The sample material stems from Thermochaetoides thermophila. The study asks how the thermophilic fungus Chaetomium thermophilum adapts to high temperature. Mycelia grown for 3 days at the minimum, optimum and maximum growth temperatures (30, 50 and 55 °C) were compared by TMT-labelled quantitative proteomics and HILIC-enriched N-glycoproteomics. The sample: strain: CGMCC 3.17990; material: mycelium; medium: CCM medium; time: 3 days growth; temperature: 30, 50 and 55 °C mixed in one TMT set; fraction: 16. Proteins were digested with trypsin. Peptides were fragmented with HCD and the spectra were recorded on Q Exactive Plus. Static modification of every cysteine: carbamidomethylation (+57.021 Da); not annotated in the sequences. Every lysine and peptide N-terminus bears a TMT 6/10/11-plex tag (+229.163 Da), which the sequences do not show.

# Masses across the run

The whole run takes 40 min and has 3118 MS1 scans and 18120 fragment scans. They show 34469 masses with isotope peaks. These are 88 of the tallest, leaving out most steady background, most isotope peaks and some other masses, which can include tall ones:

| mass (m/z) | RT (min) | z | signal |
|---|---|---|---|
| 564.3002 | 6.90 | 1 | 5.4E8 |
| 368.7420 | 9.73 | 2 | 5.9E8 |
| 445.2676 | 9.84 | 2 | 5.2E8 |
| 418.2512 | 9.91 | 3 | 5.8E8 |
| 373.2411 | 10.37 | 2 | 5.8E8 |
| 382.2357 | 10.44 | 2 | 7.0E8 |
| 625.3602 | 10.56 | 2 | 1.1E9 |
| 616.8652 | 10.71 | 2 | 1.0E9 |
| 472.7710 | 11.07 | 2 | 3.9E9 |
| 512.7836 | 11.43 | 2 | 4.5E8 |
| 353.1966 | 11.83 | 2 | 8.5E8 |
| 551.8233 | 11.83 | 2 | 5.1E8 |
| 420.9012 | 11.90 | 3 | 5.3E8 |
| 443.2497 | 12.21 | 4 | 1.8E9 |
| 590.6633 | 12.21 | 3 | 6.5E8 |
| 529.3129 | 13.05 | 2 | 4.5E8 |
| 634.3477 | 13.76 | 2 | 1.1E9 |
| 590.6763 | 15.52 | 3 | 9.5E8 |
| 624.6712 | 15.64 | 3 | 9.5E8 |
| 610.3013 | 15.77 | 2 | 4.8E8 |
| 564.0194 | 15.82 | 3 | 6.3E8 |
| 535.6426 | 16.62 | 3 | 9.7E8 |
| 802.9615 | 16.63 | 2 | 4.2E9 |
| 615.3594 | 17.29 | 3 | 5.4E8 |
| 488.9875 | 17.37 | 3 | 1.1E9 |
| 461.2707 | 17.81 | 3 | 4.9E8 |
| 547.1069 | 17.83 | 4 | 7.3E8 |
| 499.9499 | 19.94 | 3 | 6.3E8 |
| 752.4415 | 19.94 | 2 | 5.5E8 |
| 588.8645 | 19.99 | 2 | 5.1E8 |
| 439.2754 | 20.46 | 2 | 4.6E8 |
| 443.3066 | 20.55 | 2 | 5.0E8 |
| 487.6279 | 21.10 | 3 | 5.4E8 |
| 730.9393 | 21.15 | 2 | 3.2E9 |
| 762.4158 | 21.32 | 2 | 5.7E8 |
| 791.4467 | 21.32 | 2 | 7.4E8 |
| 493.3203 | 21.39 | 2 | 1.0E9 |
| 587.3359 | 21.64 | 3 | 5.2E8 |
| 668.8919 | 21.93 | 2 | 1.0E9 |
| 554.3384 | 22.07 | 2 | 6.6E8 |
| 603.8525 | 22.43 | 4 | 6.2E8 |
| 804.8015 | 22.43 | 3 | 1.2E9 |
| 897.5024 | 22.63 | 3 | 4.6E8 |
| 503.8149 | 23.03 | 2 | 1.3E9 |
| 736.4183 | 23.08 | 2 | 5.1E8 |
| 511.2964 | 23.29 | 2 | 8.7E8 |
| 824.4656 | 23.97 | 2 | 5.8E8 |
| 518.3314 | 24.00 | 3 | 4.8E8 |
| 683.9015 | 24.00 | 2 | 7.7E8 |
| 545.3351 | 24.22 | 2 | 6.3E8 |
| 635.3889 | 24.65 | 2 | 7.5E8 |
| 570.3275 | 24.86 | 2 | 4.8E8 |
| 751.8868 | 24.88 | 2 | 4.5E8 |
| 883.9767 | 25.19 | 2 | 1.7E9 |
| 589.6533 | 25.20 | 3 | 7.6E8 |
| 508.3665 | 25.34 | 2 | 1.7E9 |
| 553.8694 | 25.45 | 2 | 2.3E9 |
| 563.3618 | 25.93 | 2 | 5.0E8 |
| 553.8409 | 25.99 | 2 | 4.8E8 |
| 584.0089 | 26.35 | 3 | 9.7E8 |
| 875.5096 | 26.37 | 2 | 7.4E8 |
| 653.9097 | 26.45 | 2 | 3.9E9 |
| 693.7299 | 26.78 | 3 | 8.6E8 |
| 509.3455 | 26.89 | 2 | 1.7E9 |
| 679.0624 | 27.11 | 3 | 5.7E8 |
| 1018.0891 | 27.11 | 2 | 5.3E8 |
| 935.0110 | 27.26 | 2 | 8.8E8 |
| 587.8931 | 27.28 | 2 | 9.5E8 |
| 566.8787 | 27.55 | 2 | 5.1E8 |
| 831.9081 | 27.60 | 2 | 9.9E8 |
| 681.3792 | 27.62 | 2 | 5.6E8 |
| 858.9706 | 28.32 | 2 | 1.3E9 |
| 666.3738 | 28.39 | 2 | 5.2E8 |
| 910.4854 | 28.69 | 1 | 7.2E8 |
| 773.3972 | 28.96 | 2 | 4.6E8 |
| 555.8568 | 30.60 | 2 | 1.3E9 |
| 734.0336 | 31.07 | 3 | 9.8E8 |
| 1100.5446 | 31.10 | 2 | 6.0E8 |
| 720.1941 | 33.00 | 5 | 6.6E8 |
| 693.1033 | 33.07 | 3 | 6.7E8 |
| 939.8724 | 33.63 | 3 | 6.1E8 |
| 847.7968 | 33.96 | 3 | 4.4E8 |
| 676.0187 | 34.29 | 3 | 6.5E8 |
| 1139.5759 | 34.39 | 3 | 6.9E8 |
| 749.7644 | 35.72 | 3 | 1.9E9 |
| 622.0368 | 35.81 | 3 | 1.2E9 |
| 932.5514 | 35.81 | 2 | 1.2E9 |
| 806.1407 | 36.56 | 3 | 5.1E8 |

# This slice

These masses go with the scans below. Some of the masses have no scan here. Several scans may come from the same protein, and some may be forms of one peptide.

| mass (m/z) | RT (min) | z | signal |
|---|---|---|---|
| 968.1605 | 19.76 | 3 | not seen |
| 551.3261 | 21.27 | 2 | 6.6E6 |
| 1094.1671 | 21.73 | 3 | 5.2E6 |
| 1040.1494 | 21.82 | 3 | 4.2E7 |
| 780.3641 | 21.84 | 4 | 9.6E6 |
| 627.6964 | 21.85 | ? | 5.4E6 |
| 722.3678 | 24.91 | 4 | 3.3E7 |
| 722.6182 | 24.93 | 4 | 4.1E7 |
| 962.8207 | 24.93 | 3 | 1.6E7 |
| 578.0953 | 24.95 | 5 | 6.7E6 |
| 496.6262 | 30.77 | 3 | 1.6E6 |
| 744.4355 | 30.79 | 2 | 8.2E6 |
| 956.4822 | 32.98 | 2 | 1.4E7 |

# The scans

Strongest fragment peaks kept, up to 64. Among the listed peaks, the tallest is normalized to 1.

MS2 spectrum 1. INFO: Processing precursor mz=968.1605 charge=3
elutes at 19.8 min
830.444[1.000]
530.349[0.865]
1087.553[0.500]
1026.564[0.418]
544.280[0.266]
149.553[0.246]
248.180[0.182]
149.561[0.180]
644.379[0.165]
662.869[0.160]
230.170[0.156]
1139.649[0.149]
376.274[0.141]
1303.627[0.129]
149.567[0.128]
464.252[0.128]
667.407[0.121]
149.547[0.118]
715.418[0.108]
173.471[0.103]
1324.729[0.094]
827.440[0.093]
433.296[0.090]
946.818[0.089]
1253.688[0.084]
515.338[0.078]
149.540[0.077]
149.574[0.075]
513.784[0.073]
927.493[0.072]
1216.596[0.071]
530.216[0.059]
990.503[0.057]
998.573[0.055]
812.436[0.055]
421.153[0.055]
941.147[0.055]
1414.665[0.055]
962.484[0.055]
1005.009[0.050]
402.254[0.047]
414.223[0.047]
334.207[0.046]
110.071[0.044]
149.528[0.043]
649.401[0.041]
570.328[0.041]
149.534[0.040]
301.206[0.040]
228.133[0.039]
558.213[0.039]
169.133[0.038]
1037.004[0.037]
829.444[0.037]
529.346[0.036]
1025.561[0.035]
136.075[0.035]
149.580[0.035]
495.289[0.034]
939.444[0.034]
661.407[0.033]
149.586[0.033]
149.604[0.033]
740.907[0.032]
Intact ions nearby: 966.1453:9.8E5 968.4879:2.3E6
Peak labels: y1 +K (376.27), y2 +G (433.30), y3 +P (530.35), y4 +H (667.41), y4++ (334.21), y5 +C (827.44), y5++ (414.22), y6 +Y (990.50), y7 +P (1087.55), y7++ (544.28), y8 +E (1216.60), y9 +S (1303.63), y16++ (1037.00), b1 +A (301.21), b2 +T (402.25), b3 +I (515.34), b4 +E (644.38), b5 +A (715.42), b6 +D (830.44), b7 +P (927.49), b8 +V (1026.56), b9 +L (1139.65), b10 +N (1253.69), b11 +A (1324.73), y4-H2O (649.40), y10-NH3 (1414.67), y16-CH4SO++ (1005.01), b6-H2O (812.44), a8 (998.57), parent-CH4SO+++ (946.82), parent-NH3+++ (962.48), int(LN) (228.13), int(PYC) (421.15), int(PVLNA) (495.29), int(PYCH) (558.21), imm H (110.07), imm Y (136.08), cleaved tag (230.17)
Proposed peptide: ATIEADPVLNAM[Oxidation]QSEPYCHPGK
Confidence: 90%
Protein: Uncharacterized protein (CTHT_0003710, G0RZP6, Chaetomium thermophilum)

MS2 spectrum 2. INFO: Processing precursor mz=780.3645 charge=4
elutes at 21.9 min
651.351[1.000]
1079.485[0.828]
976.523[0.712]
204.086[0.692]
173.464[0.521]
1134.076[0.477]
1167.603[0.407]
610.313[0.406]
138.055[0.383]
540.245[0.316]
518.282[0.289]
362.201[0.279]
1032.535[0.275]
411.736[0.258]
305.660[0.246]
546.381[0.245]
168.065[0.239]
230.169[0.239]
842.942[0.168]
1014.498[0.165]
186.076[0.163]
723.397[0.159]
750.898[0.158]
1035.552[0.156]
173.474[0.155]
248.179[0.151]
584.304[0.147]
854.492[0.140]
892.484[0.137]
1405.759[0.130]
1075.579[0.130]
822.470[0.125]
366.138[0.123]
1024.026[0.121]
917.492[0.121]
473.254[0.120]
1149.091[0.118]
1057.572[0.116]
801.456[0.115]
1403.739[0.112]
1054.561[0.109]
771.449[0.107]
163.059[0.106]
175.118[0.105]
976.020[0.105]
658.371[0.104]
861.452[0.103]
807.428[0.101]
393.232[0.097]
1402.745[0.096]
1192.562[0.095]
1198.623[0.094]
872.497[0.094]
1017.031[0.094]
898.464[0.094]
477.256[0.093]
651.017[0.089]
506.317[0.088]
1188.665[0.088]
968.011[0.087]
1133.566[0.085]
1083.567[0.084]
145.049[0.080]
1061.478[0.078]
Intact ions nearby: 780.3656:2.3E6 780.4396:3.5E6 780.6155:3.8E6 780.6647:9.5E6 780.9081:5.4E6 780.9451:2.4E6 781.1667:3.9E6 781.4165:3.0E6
Peak labels: y7 (1079.49), y7++ (540.25), y8 +L (1192.56), b4 (658.37), b5 +I (771.45), b6 +T (872.50), y7-H2O (1061.48), b6-H2O (854.49), HexNAc fragment (138.06), HexNAc-2H2O (168.07), HexNAc-H2O (186.08), HexNAc (204.09), HexHexNAc (366.14), Y0++ (1032.54), Y1++ (1134.08), cleaved tag (230.17)
Proposed peptide: NSLN[Glycan:HexNAc2Hex4]ITLPCKDDSE
Confidence: 90%
Protein: Uncharacterized protein (CTHT_0003710, G0RZP6, Chaetomium thermophilum)

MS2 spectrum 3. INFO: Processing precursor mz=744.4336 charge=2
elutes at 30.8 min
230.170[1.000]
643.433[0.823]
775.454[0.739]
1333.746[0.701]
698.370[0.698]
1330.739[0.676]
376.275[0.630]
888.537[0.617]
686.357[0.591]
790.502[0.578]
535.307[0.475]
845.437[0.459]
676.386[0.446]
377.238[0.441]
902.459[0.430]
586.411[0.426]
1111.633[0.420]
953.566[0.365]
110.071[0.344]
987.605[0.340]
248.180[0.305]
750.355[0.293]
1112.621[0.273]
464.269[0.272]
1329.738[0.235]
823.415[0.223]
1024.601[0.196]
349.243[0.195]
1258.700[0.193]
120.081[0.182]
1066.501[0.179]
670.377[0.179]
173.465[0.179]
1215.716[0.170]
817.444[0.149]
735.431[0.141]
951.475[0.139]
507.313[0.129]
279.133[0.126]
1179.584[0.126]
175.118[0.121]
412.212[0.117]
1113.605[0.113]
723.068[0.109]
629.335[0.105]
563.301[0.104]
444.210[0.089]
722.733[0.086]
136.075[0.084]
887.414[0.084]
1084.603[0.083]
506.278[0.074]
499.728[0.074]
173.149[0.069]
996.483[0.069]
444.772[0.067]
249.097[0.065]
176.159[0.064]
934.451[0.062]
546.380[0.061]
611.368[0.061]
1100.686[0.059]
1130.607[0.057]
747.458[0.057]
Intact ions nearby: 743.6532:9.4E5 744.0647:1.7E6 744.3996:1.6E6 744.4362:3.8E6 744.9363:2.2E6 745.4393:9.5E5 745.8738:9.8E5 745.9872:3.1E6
Peak labels: y1 +K (376.28), y3 +PL (586.41), y4 +G (643.43), y5 +F (790.50), y6 +Y (953.57), y7 +A (1024.60), y8 +S (1111.63), b1 +F (377.24), b2 +S (464.27), b3 +A (535.31), b4 +Y (698.37), b5 +F (845.44), b6 +G (902.46), a1 (349.24), a3 (507.31), a4 (670.38), a5 (817.44), parent-H2O++ (735.43), imm F (120.08), imm Y (136.08), cleaved tag (230.17)
Proposed peptide: FSAYFGPLK
Confidence: 99%
Protein: WD40 repeat-containing protein (CTHT_0010010, G0S0H2, Chaetomium thermophilum)

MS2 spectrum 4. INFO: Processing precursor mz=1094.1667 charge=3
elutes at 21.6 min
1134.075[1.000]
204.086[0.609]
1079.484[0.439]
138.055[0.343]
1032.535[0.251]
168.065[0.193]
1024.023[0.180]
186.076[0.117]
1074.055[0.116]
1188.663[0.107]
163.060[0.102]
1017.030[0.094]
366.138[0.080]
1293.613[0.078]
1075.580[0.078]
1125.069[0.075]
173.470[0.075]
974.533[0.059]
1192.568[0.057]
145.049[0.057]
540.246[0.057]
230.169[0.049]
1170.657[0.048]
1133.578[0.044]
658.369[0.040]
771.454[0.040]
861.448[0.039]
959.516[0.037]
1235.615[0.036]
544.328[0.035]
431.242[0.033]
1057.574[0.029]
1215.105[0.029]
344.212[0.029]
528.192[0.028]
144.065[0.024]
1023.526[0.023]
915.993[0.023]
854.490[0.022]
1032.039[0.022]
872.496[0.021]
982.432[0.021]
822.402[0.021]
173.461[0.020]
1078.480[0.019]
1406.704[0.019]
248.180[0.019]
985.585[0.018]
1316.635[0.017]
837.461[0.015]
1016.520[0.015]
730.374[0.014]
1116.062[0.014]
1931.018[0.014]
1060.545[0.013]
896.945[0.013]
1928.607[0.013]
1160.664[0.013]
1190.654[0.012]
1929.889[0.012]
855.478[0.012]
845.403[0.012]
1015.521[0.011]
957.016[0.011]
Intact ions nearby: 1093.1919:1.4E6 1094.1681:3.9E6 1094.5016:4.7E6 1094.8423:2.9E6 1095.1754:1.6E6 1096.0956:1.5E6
Peak labels: y5 (822.40), y6 +C (982.43), y7 +P (1079.48), y7++ (540.25), y8 +L (1192.57), y9 +T (1293.61), y10 +I (1406.70), b1 +N (344.21), b2 +S (431.24), b3 +L (544.33), b4 +N (658.37), b5 +I (771.45), b6 +T (872.50), b7 +L (985.59), b6-H2O (854.49), b6-NH3 (855.48), HexNAc fragment (138.06), HexNAc fragment (144.07), HexNAc-2H2O (168.07), HexNAc-H2O (186.08), HexNAc (204.09), HexHexNAc (366.14), Hex2HexNAc (528.19), Y0++ (1032.54), Y1++ (1134.08), Y2++ (1235.62), Y3++ (1316.64), int(PCKD) (730.37), int(PCKDD) (845.40), cleaved tag (230.17)
Proposed peptide: NSLN[Glycan:HexNAc2Hex5]ITLPCKDDSE
Confidence: 90%
Protein: Uncharacterized protein (CTHT_0003710, G0RZP6, Chaetomium thermophilum)

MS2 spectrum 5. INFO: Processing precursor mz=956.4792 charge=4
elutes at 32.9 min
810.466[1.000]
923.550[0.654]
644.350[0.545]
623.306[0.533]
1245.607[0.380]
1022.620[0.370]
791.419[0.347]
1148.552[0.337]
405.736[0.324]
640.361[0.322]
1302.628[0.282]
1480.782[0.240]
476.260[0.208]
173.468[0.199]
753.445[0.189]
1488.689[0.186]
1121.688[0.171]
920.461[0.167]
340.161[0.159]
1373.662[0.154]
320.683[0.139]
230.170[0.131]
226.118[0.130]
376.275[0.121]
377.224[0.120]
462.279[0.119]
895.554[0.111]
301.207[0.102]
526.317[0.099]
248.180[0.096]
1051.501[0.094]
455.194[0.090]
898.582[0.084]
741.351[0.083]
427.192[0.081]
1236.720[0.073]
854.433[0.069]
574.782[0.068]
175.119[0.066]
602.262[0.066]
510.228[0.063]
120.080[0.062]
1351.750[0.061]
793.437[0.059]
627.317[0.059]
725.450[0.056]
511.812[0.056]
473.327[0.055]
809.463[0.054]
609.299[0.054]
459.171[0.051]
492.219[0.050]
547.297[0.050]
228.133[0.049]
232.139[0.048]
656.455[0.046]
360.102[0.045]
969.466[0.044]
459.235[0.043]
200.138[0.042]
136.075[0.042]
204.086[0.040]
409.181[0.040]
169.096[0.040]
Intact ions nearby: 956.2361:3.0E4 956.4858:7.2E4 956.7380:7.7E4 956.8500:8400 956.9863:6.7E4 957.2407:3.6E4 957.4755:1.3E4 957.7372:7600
Peak labels: y1 +R (175.12), y2 +G (232.14), y4 +PF (476.26), y5 +A (547.30), y6 +P (644.35), y7 +F (791.42), y8 +E (920.46), y9 +M (1051.50), y10 +P (1148.55), y10++ (574.78), y11 +P (1245.61), y11++ (623.31), y12 +G (1302.63), y13 +A (1373.66), y14 +D (1488.69), b1 +A (301.21), b3 +PQ (526.32), b4 +N (640.36), b5 +L (753.45), b6 +G (810.47), b7 +I (923.55), b8 +V (1022.62), b9 +V (1121.69), b10 +D (1236.72), b11 +D (1351.75), b12 +E (1480.78), y4-NH3 (459.24), b6-NH3 (793.44), a5 (725.45), a7 (895.55), int(PA) (169.10), int(NL-CO) (200.14), int(PQ) (226.12), int(NL) (228.13), int(PQN) (340.16), int(DDE) (360.10), int(PQNS) (427.19), int(PPME) (455.19), int(VDDE) (459.17), int(PPMEF) (602.26), imm F (120.08), cleaved tag (230.17)
Proposed peptide: APQNLGIVVDDEPQNSTVNIDAGPPMEFPAPFGR selected as M+1
Confidence: 90%
Protein: ATP citrate synthase (CTHT_0015970, G0S248, Chaetomium thermophilum)

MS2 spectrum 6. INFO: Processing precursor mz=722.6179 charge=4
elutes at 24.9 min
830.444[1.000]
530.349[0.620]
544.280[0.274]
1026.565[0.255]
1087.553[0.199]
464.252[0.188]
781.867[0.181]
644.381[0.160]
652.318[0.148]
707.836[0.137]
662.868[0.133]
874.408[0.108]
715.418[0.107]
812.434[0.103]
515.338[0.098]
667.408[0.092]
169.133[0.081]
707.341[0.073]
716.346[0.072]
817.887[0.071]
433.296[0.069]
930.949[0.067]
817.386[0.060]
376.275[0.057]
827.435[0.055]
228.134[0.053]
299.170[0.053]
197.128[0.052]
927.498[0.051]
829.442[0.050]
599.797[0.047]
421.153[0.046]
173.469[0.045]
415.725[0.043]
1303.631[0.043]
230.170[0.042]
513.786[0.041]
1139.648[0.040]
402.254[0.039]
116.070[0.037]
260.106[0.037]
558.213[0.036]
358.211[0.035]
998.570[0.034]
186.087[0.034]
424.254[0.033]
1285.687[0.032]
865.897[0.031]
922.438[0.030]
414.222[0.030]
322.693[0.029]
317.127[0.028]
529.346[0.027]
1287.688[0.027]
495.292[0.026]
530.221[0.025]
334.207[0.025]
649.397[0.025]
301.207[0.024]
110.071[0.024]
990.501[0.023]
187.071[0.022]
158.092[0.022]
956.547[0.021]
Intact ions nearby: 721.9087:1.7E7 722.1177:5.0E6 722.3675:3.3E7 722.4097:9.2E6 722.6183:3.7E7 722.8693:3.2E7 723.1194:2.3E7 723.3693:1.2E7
Peak labels: y1 +K (376.28), y2 +G (433.30), y3 +P (530.35), y4 +H (667.41), y4++ (334.21), y5 +C (827.44), y5++ (414.22), y6 +Y (990.50), y7 +P (1087.55), y7++ (544.28), y9 +SE (1303.63), y9++ (652.32), y10++ +Q (716.35), y11++ +M (781.87), y12++ +A (817.39), y13++ +N (874.41), y14++ +L (930.95), b1 +A (301.21), b2 +T (402.25), b3 +I (515.34), b4 +E (644.38), b5 +A (715.42), b6 +D (830.44), b7 +P (927.50), b8 +V (1026.57), b9 +L (1139.65), y4-H2O (649.40), y8-H2O++ (599.80), y10-H2O++ (707.34), y10-NH3++ (707.84), y13-NH3++ (865.90), y14-NH3++ (922.44), b6-H2O (812.43), a8 (998.57), int(NA-CO) (158.09), int(PV-CO) (169.13), int(NA) (186.09), int(AD) (187.07), int(PV) (197.13), int(LN) (228.13), int(MQ) (260.11), int(LNA) (299.17), int(NAM) (317.13), int(PYC) (421.15), int(PVLN) (424.25), int(PVLNA) (495.29), int(PYCH) (558.21), imm H (110.07), cleaved tag (230.17), y12++ 13C (817.89)
Proposed peptide: ATIEADPVLNAMQSEPYCHPGK selected as M+1
Confidence: 99%
Protein: Uncharacterized protein (CTHT_0003710, G0RZP6, Chaetomium thermophilum)

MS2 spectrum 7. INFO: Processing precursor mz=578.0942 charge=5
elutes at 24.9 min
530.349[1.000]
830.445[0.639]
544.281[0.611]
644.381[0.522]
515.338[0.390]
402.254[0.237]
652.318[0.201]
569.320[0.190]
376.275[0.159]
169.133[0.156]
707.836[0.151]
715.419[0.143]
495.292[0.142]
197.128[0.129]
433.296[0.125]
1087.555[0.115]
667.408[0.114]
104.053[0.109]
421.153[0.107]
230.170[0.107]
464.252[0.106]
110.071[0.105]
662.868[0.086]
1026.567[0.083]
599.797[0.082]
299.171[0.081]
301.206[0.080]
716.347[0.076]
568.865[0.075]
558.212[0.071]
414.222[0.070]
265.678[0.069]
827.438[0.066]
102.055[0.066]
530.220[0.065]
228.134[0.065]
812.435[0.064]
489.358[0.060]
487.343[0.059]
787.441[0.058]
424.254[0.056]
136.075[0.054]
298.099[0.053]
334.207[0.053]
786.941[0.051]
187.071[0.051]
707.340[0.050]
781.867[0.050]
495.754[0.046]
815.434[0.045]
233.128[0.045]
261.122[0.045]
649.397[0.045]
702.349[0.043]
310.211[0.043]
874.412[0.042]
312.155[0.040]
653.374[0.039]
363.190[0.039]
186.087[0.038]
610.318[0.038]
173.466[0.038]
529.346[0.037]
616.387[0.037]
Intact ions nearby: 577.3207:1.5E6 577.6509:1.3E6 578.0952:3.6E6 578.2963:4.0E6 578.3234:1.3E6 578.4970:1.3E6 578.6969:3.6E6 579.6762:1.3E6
Against scan 1, this peptide measures about 16.03 Da lighter. The peaks in common include scan 1's y2, y3, y4, y4++, y5, y5++, y7 and y7++.
Peak labels: y1 +K (376.28), y2 +G (433.30), y3 +P (530.35), y3++ (265.68), y4 +H (667.41), y4++ (334.21), y5 +C (827.44), y5++ (414.22), y6++ +Y (495.75), y7 +P (1087.56), y7++ (544.28), y7+++ (363.19), y9++ +SE (652.32), y10++ +Q (716.35), y11++ +M (781.87), y13++ +NA (874.41), b1 +A (301.21), b2 +T (402.25), b3 +I (515.34), b4 +E (644.38), b5 +A (715.42), b6 +D (830.45), b8 +PV (1026.57), y4-H2O (649.40), y8-H2O++ (599.80), y10-H2O++ (707.34), y10-NH3++ (707.84), b6-H2O (812.44), a3 (487.34), a4 (616.39), int(PV-CO) (169.13), int(NA) (186.09), int(AD) (187.07), int(PV) (197.13), int(LN) (228.13), int(PY-CO) (233.13), int(PY) (261.12), int(CH) (298.10), int(LNA) (299.17), int(PVL) (310.21), int(DPV) (312.16), int(PYC) (421.15), int(PVLN) (424.25), int(PVLNA) (495.29), int(PYCH) (558.21), imm E (102.06), imm M (104.05), imm H (110.07), imm Y (136.08), cleaved tag (230.17)
Proposed peptide: ATIEADPVLNAMQSEPYCHPGK
Confidence: 99%
Protein: Uncharacterized protein (CTHT_0003710, G0RZP6, Chaetomium thermophilum)

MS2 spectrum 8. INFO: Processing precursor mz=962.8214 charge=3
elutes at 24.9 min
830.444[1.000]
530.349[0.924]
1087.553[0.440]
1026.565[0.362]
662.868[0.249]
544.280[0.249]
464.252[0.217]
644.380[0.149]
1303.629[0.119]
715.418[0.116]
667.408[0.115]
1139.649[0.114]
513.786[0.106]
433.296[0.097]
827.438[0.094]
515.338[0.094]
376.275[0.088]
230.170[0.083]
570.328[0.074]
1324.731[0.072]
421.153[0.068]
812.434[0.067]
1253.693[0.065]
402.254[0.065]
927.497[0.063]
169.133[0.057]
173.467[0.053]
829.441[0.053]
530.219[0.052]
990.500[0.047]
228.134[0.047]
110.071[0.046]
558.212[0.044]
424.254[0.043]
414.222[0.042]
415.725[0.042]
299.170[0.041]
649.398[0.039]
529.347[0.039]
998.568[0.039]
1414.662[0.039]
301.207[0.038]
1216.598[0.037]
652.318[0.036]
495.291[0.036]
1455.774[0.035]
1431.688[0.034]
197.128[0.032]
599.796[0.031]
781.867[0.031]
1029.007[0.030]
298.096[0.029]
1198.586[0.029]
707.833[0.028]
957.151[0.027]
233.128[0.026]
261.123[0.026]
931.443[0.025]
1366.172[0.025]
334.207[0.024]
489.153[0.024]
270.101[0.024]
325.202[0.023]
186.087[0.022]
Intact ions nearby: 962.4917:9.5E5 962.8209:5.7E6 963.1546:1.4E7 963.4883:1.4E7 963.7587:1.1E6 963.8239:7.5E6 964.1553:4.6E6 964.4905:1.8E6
Same neutral mass as scan 7, in a different charge state and at about the same time. Shared peaks include that scan's y4, y4++, y5, y5++, y7, y7++, y9++ and y11++.
Peak labels: y1 +K (376.28), y2 +G (433.30), y3 +P (530.35), y4 +H (667.41), y4++ (334.21), y5 +C (827.44), y5++ (414.22), y6 +Y (990.50), y7 +P (1087.55), y7++ (544.28), y8 +E (1216.60), y9 +S (1303.63), y9++ (652.32), y10 +Q (1431.69), y11++ +M (781.87), y16++ (1029.01), b1 +A (301.21), b2 +T (402.25), b3 +I (515.34), b4 +E (644.38), b5 +A (715.42), b6 +D (830.44), b7 +P (927.50), b8 +V (1026.57), b9 +L (1139.65), b10 +N (1253.69), b11 +A (1324.73), b12 +M (1455.77), y4-H2O (649.40), y8-H2O (1198.59), y8-H2O++ (599.80), y10-NH3 (1414.66), y10-NH3++ (707.83), b6-H2O (812.43), a8 (998.57), parent-NH3+++ (957.15), int(PV-CO) (169.13), int(NA) (186.09), int(PV) (197.13), int(LN) (228.13), int(PY-CO) (233.13), int(PY) (261.12), int(CH-CO) (270.10), int(CH) (298.10), int(LNA) (299.17), int(PYC) (421.15), int(PVLN) (424.25), int(PVLNA) (495.29), int(PYCH) (558.21), imm H (110.07), cleaved tag (230.17)
Proposed peptide: ATIEADPVLNAMQSEPYCHPGK
Confidence: 99%
Protein: Uncharacterized protein (CTHT_0003710, G0RZP6, Chaetomium thermophilum)

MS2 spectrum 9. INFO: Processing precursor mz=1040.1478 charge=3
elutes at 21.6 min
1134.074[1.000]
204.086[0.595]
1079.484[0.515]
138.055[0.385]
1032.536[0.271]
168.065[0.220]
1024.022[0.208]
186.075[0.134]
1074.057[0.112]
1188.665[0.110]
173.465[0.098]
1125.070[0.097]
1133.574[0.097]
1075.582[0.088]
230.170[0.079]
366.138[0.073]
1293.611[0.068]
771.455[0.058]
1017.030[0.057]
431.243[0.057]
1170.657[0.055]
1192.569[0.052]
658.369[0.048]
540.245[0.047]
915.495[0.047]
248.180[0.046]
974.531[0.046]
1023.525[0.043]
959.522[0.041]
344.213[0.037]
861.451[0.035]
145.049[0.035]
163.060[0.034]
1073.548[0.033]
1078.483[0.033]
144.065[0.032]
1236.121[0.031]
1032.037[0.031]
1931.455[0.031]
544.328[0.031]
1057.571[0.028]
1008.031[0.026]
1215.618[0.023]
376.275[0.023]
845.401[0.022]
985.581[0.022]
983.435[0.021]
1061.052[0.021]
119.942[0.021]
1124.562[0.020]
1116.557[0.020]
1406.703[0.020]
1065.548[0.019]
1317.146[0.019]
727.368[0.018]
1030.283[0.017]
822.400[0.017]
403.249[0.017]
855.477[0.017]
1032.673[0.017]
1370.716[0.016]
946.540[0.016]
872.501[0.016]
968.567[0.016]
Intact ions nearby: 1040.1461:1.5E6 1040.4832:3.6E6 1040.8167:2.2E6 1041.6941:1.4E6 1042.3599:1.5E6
Peak labels: y5 (822.40), y7 +PC (1079.48), y7++ (540.25), y8 +L (1192.57), y9 +T (1293.61), y10 +I (1406.70), b1 +N (344.21), b2 +S (431.24), b3 +L (544.33), b4 +N (658.37), b5 +I (771.46), b6 +T (872.50), b7 +L (985.58), b12++ (915.50), b6-NH3 (855.48), b7-NH3 (968.57), a2 (403.25), HexNAc fragment (138.06), HexNAc fragment (144.07), HexNAc-2H2O (168.07), HexNAc-H2O (186.08), HexNAc (204.09), HexHexNAc (366.14), Y0++ (1032.54), Y1++ (1134.07), int(PCKDD) (845.40), cleaved tag (230.17)
Proposed peptide: NSLN[Glycan:HexNAc2Hex4]ITLPCKDDSE
Confidence: 90%
Protein: Uncharacterized protein (CTHT_0003710, G0RZP6, Chaetomium thermophilum)

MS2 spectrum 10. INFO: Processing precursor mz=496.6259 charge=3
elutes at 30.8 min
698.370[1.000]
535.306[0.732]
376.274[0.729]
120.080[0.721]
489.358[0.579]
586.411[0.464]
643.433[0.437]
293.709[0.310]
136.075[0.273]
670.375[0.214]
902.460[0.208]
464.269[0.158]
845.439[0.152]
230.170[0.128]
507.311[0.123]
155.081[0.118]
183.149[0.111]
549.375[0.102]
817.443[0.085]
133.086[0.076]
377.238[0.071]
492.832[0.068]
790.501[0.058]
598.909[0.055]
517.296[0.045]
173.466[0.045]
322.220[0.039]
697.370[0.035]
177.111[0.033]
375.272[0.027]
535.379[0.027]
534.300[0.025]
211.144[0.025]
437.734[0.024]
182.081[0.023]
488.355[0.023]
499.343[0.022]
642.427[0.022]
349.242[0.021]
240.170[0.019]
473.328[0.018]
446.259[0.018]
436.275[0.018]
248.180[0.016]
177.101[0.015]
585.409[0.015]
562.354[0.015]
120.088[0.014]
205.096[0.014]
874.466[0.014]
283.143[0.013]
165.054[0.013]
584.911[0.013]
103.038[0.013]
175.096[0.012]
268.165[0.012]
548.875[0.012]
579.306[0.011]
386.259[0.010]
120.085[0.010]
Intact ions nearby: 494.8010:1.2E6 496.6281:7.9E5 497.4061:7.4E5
Same neutral mass as scan 3, at another charge and at about the same time. Recurring here: that scan's b3, b4, b5, b6, y1, y3, y4 and y5.
Peak labels: y1 +K (376.27), y2 +L (489.36), y3 +P (586.41), y3++ (293.71), y4 +G (643.43), y4++ (322.22), y5 +F (790.50), b1 +F (377.24), b2 +S (464.27), b3 +A (535.31), b4 +Y (698.37), b5 +F (845.44), b6 +G (902.46), b2-H2O (446.26), b3-H2O (517.30), a1 (349.24), a2 (436.28), a3 (507.31), a4 (670.38), a5 (817.44), a6 (874.47), int(GP) (155.08), int(FG-CO) (177.10), int(PL-CO) (183.15), int(FG) (205.10), int(PL) (211.14), int(GPL) (268.17), imm F (120.08), imm Y (136.08), cleaved tag (230.17)
Proposed peptide: FSAYFGPLK
Confidence: 99%
Protein: WD40 repeat-containing protein (CTHT_0010010, G0S0H2, Chaetomium thermophilum)

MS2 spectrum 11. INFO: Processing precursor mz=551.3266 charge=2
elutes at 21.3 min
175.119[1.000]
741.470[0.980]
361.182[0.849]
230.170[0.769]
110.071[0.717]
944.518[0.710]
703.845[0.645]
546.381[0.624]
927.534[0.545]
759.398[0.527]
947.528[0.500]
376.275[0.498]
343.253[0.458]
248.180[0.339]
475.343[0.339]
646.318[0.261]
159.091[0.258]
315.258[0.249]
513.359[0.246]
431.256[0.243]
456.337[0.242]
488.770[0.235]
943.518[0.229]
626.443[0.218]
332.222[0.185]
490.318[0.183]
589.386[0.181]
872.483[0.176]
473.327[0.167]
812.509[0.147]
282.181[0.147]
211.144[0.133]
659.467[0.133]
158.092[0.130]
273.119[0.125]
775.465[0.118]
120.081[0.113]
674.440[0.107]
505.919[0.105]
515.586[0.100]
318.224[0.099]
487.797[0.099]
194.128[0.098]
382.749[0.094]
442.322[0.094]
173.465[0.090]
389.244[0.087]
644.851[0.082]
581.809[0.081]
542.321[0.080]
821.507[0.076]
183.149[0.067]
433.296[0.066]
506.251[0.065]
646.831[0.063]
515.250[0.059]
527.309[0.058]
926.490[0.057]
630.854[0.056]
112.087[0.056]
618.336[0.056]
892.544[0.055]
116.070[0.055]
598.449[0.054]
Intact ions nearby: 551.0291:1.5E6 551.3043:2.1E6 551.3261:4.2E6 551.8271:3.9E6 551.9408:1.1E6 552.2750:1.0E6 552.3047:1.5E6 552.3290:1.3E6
Peak labels: y1 +R (175.12), y3 +AD (361.18), y6 +GLD (646.32), y7 +I (759.40), b1 +I (343.25), b2 +I (456.34), b3 +G (513.36), b4 +L (626.44), b5 +D (741.47), b6 +A (812.51), b7 +D (927.53), y1-NH3 (158.09), y2-NH3 (273.12), a1 (315.26), a4 (598.45), parent-H2O++ (542.32), imm R-NH3 (112.09), cleaved tag (230.17)
Proposed peptide: IIGLDADR
Confidence: 99%
Protein: WD40 repeat-containing protein (CTHT_0010010, G0S0H2, Chaetomium thermophilum)

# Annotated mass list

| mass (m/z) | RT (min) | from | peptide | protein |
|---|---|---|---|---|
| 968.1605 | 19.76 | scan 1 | ATIEADPVLNAM[Oxidation]QSEPYCHPGK | Uncharacterized protein (G0RZP6) |
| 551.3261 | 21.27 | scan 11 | IIGLDADR | WD40 repeat-containing protein (G0S0H2) |
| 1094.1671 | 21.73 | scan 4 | NSLN[Glycan:HexNAc2Hex5]ITLPCKDDSE | Uncharacterized protein (G0RZP6) |
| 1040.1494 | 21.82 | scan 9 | NSLN[Glycan:HexNAc2Hex4]ITLPCKDDSE | Uncharacterized protein (G0RZP6) |
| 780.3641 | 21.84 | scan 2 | NSLN[Glycan:HexNAc2Hex4]ITLPCKDDSE | Uncharacterized protein (G0RZP6) |
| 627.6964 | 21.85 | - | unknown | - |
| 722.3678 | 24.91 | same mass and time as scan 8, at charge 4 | ATIEADPVLNAMQSEPYCHPGK | Uncharacterized protein (G0RZP6) |
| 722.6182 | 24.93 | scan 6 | ATIEADPVLNAMQSEPYCHPGK selected as M+1 | Uncharacterized protein (G0RZP6) |
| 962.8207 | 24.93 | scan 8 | ATIEADPVLNAMQSEPYCHPGK | Uncharacterized protein (G0RZP6) |
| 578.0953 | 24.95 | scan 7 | ATIEADPVLNAMQSEPYCHPGK | Uncharacterized protein (G0RZP6) |
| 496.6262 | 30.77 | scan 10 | FSAYFGPLK | WD40 repeat-containing protein (G0S0H2) |
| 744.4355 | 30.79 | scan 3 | FSAYFGPLK | WD40 repeat-containing protein (G0S0H2) |
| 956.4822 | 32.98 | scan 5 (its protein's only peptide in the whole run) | APQNLGIVVDDEPQNSTVNIDAGPPMEFPAPFGR selected as M+1 | ATP citrate synthase (G0S248) (rests on one peptide) |

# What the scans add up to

- Scans 1, 2, 4, 6, 7, 8 and 9: 2 peptides of Uncharacterized protein (CTHT_0003710, G0RZP6, Chaetomium thermophilum). These scans cover residues 267-288 and 331-344 of its 344 residues.
- Scans 3, 10 and 11: 2 peptides of WD40 repeat-containing protein (CTHT_0010010, G0S0H2, Chaetomium thermophilum). These scans cover residues 17-25 and 331-338 of its 339 residues.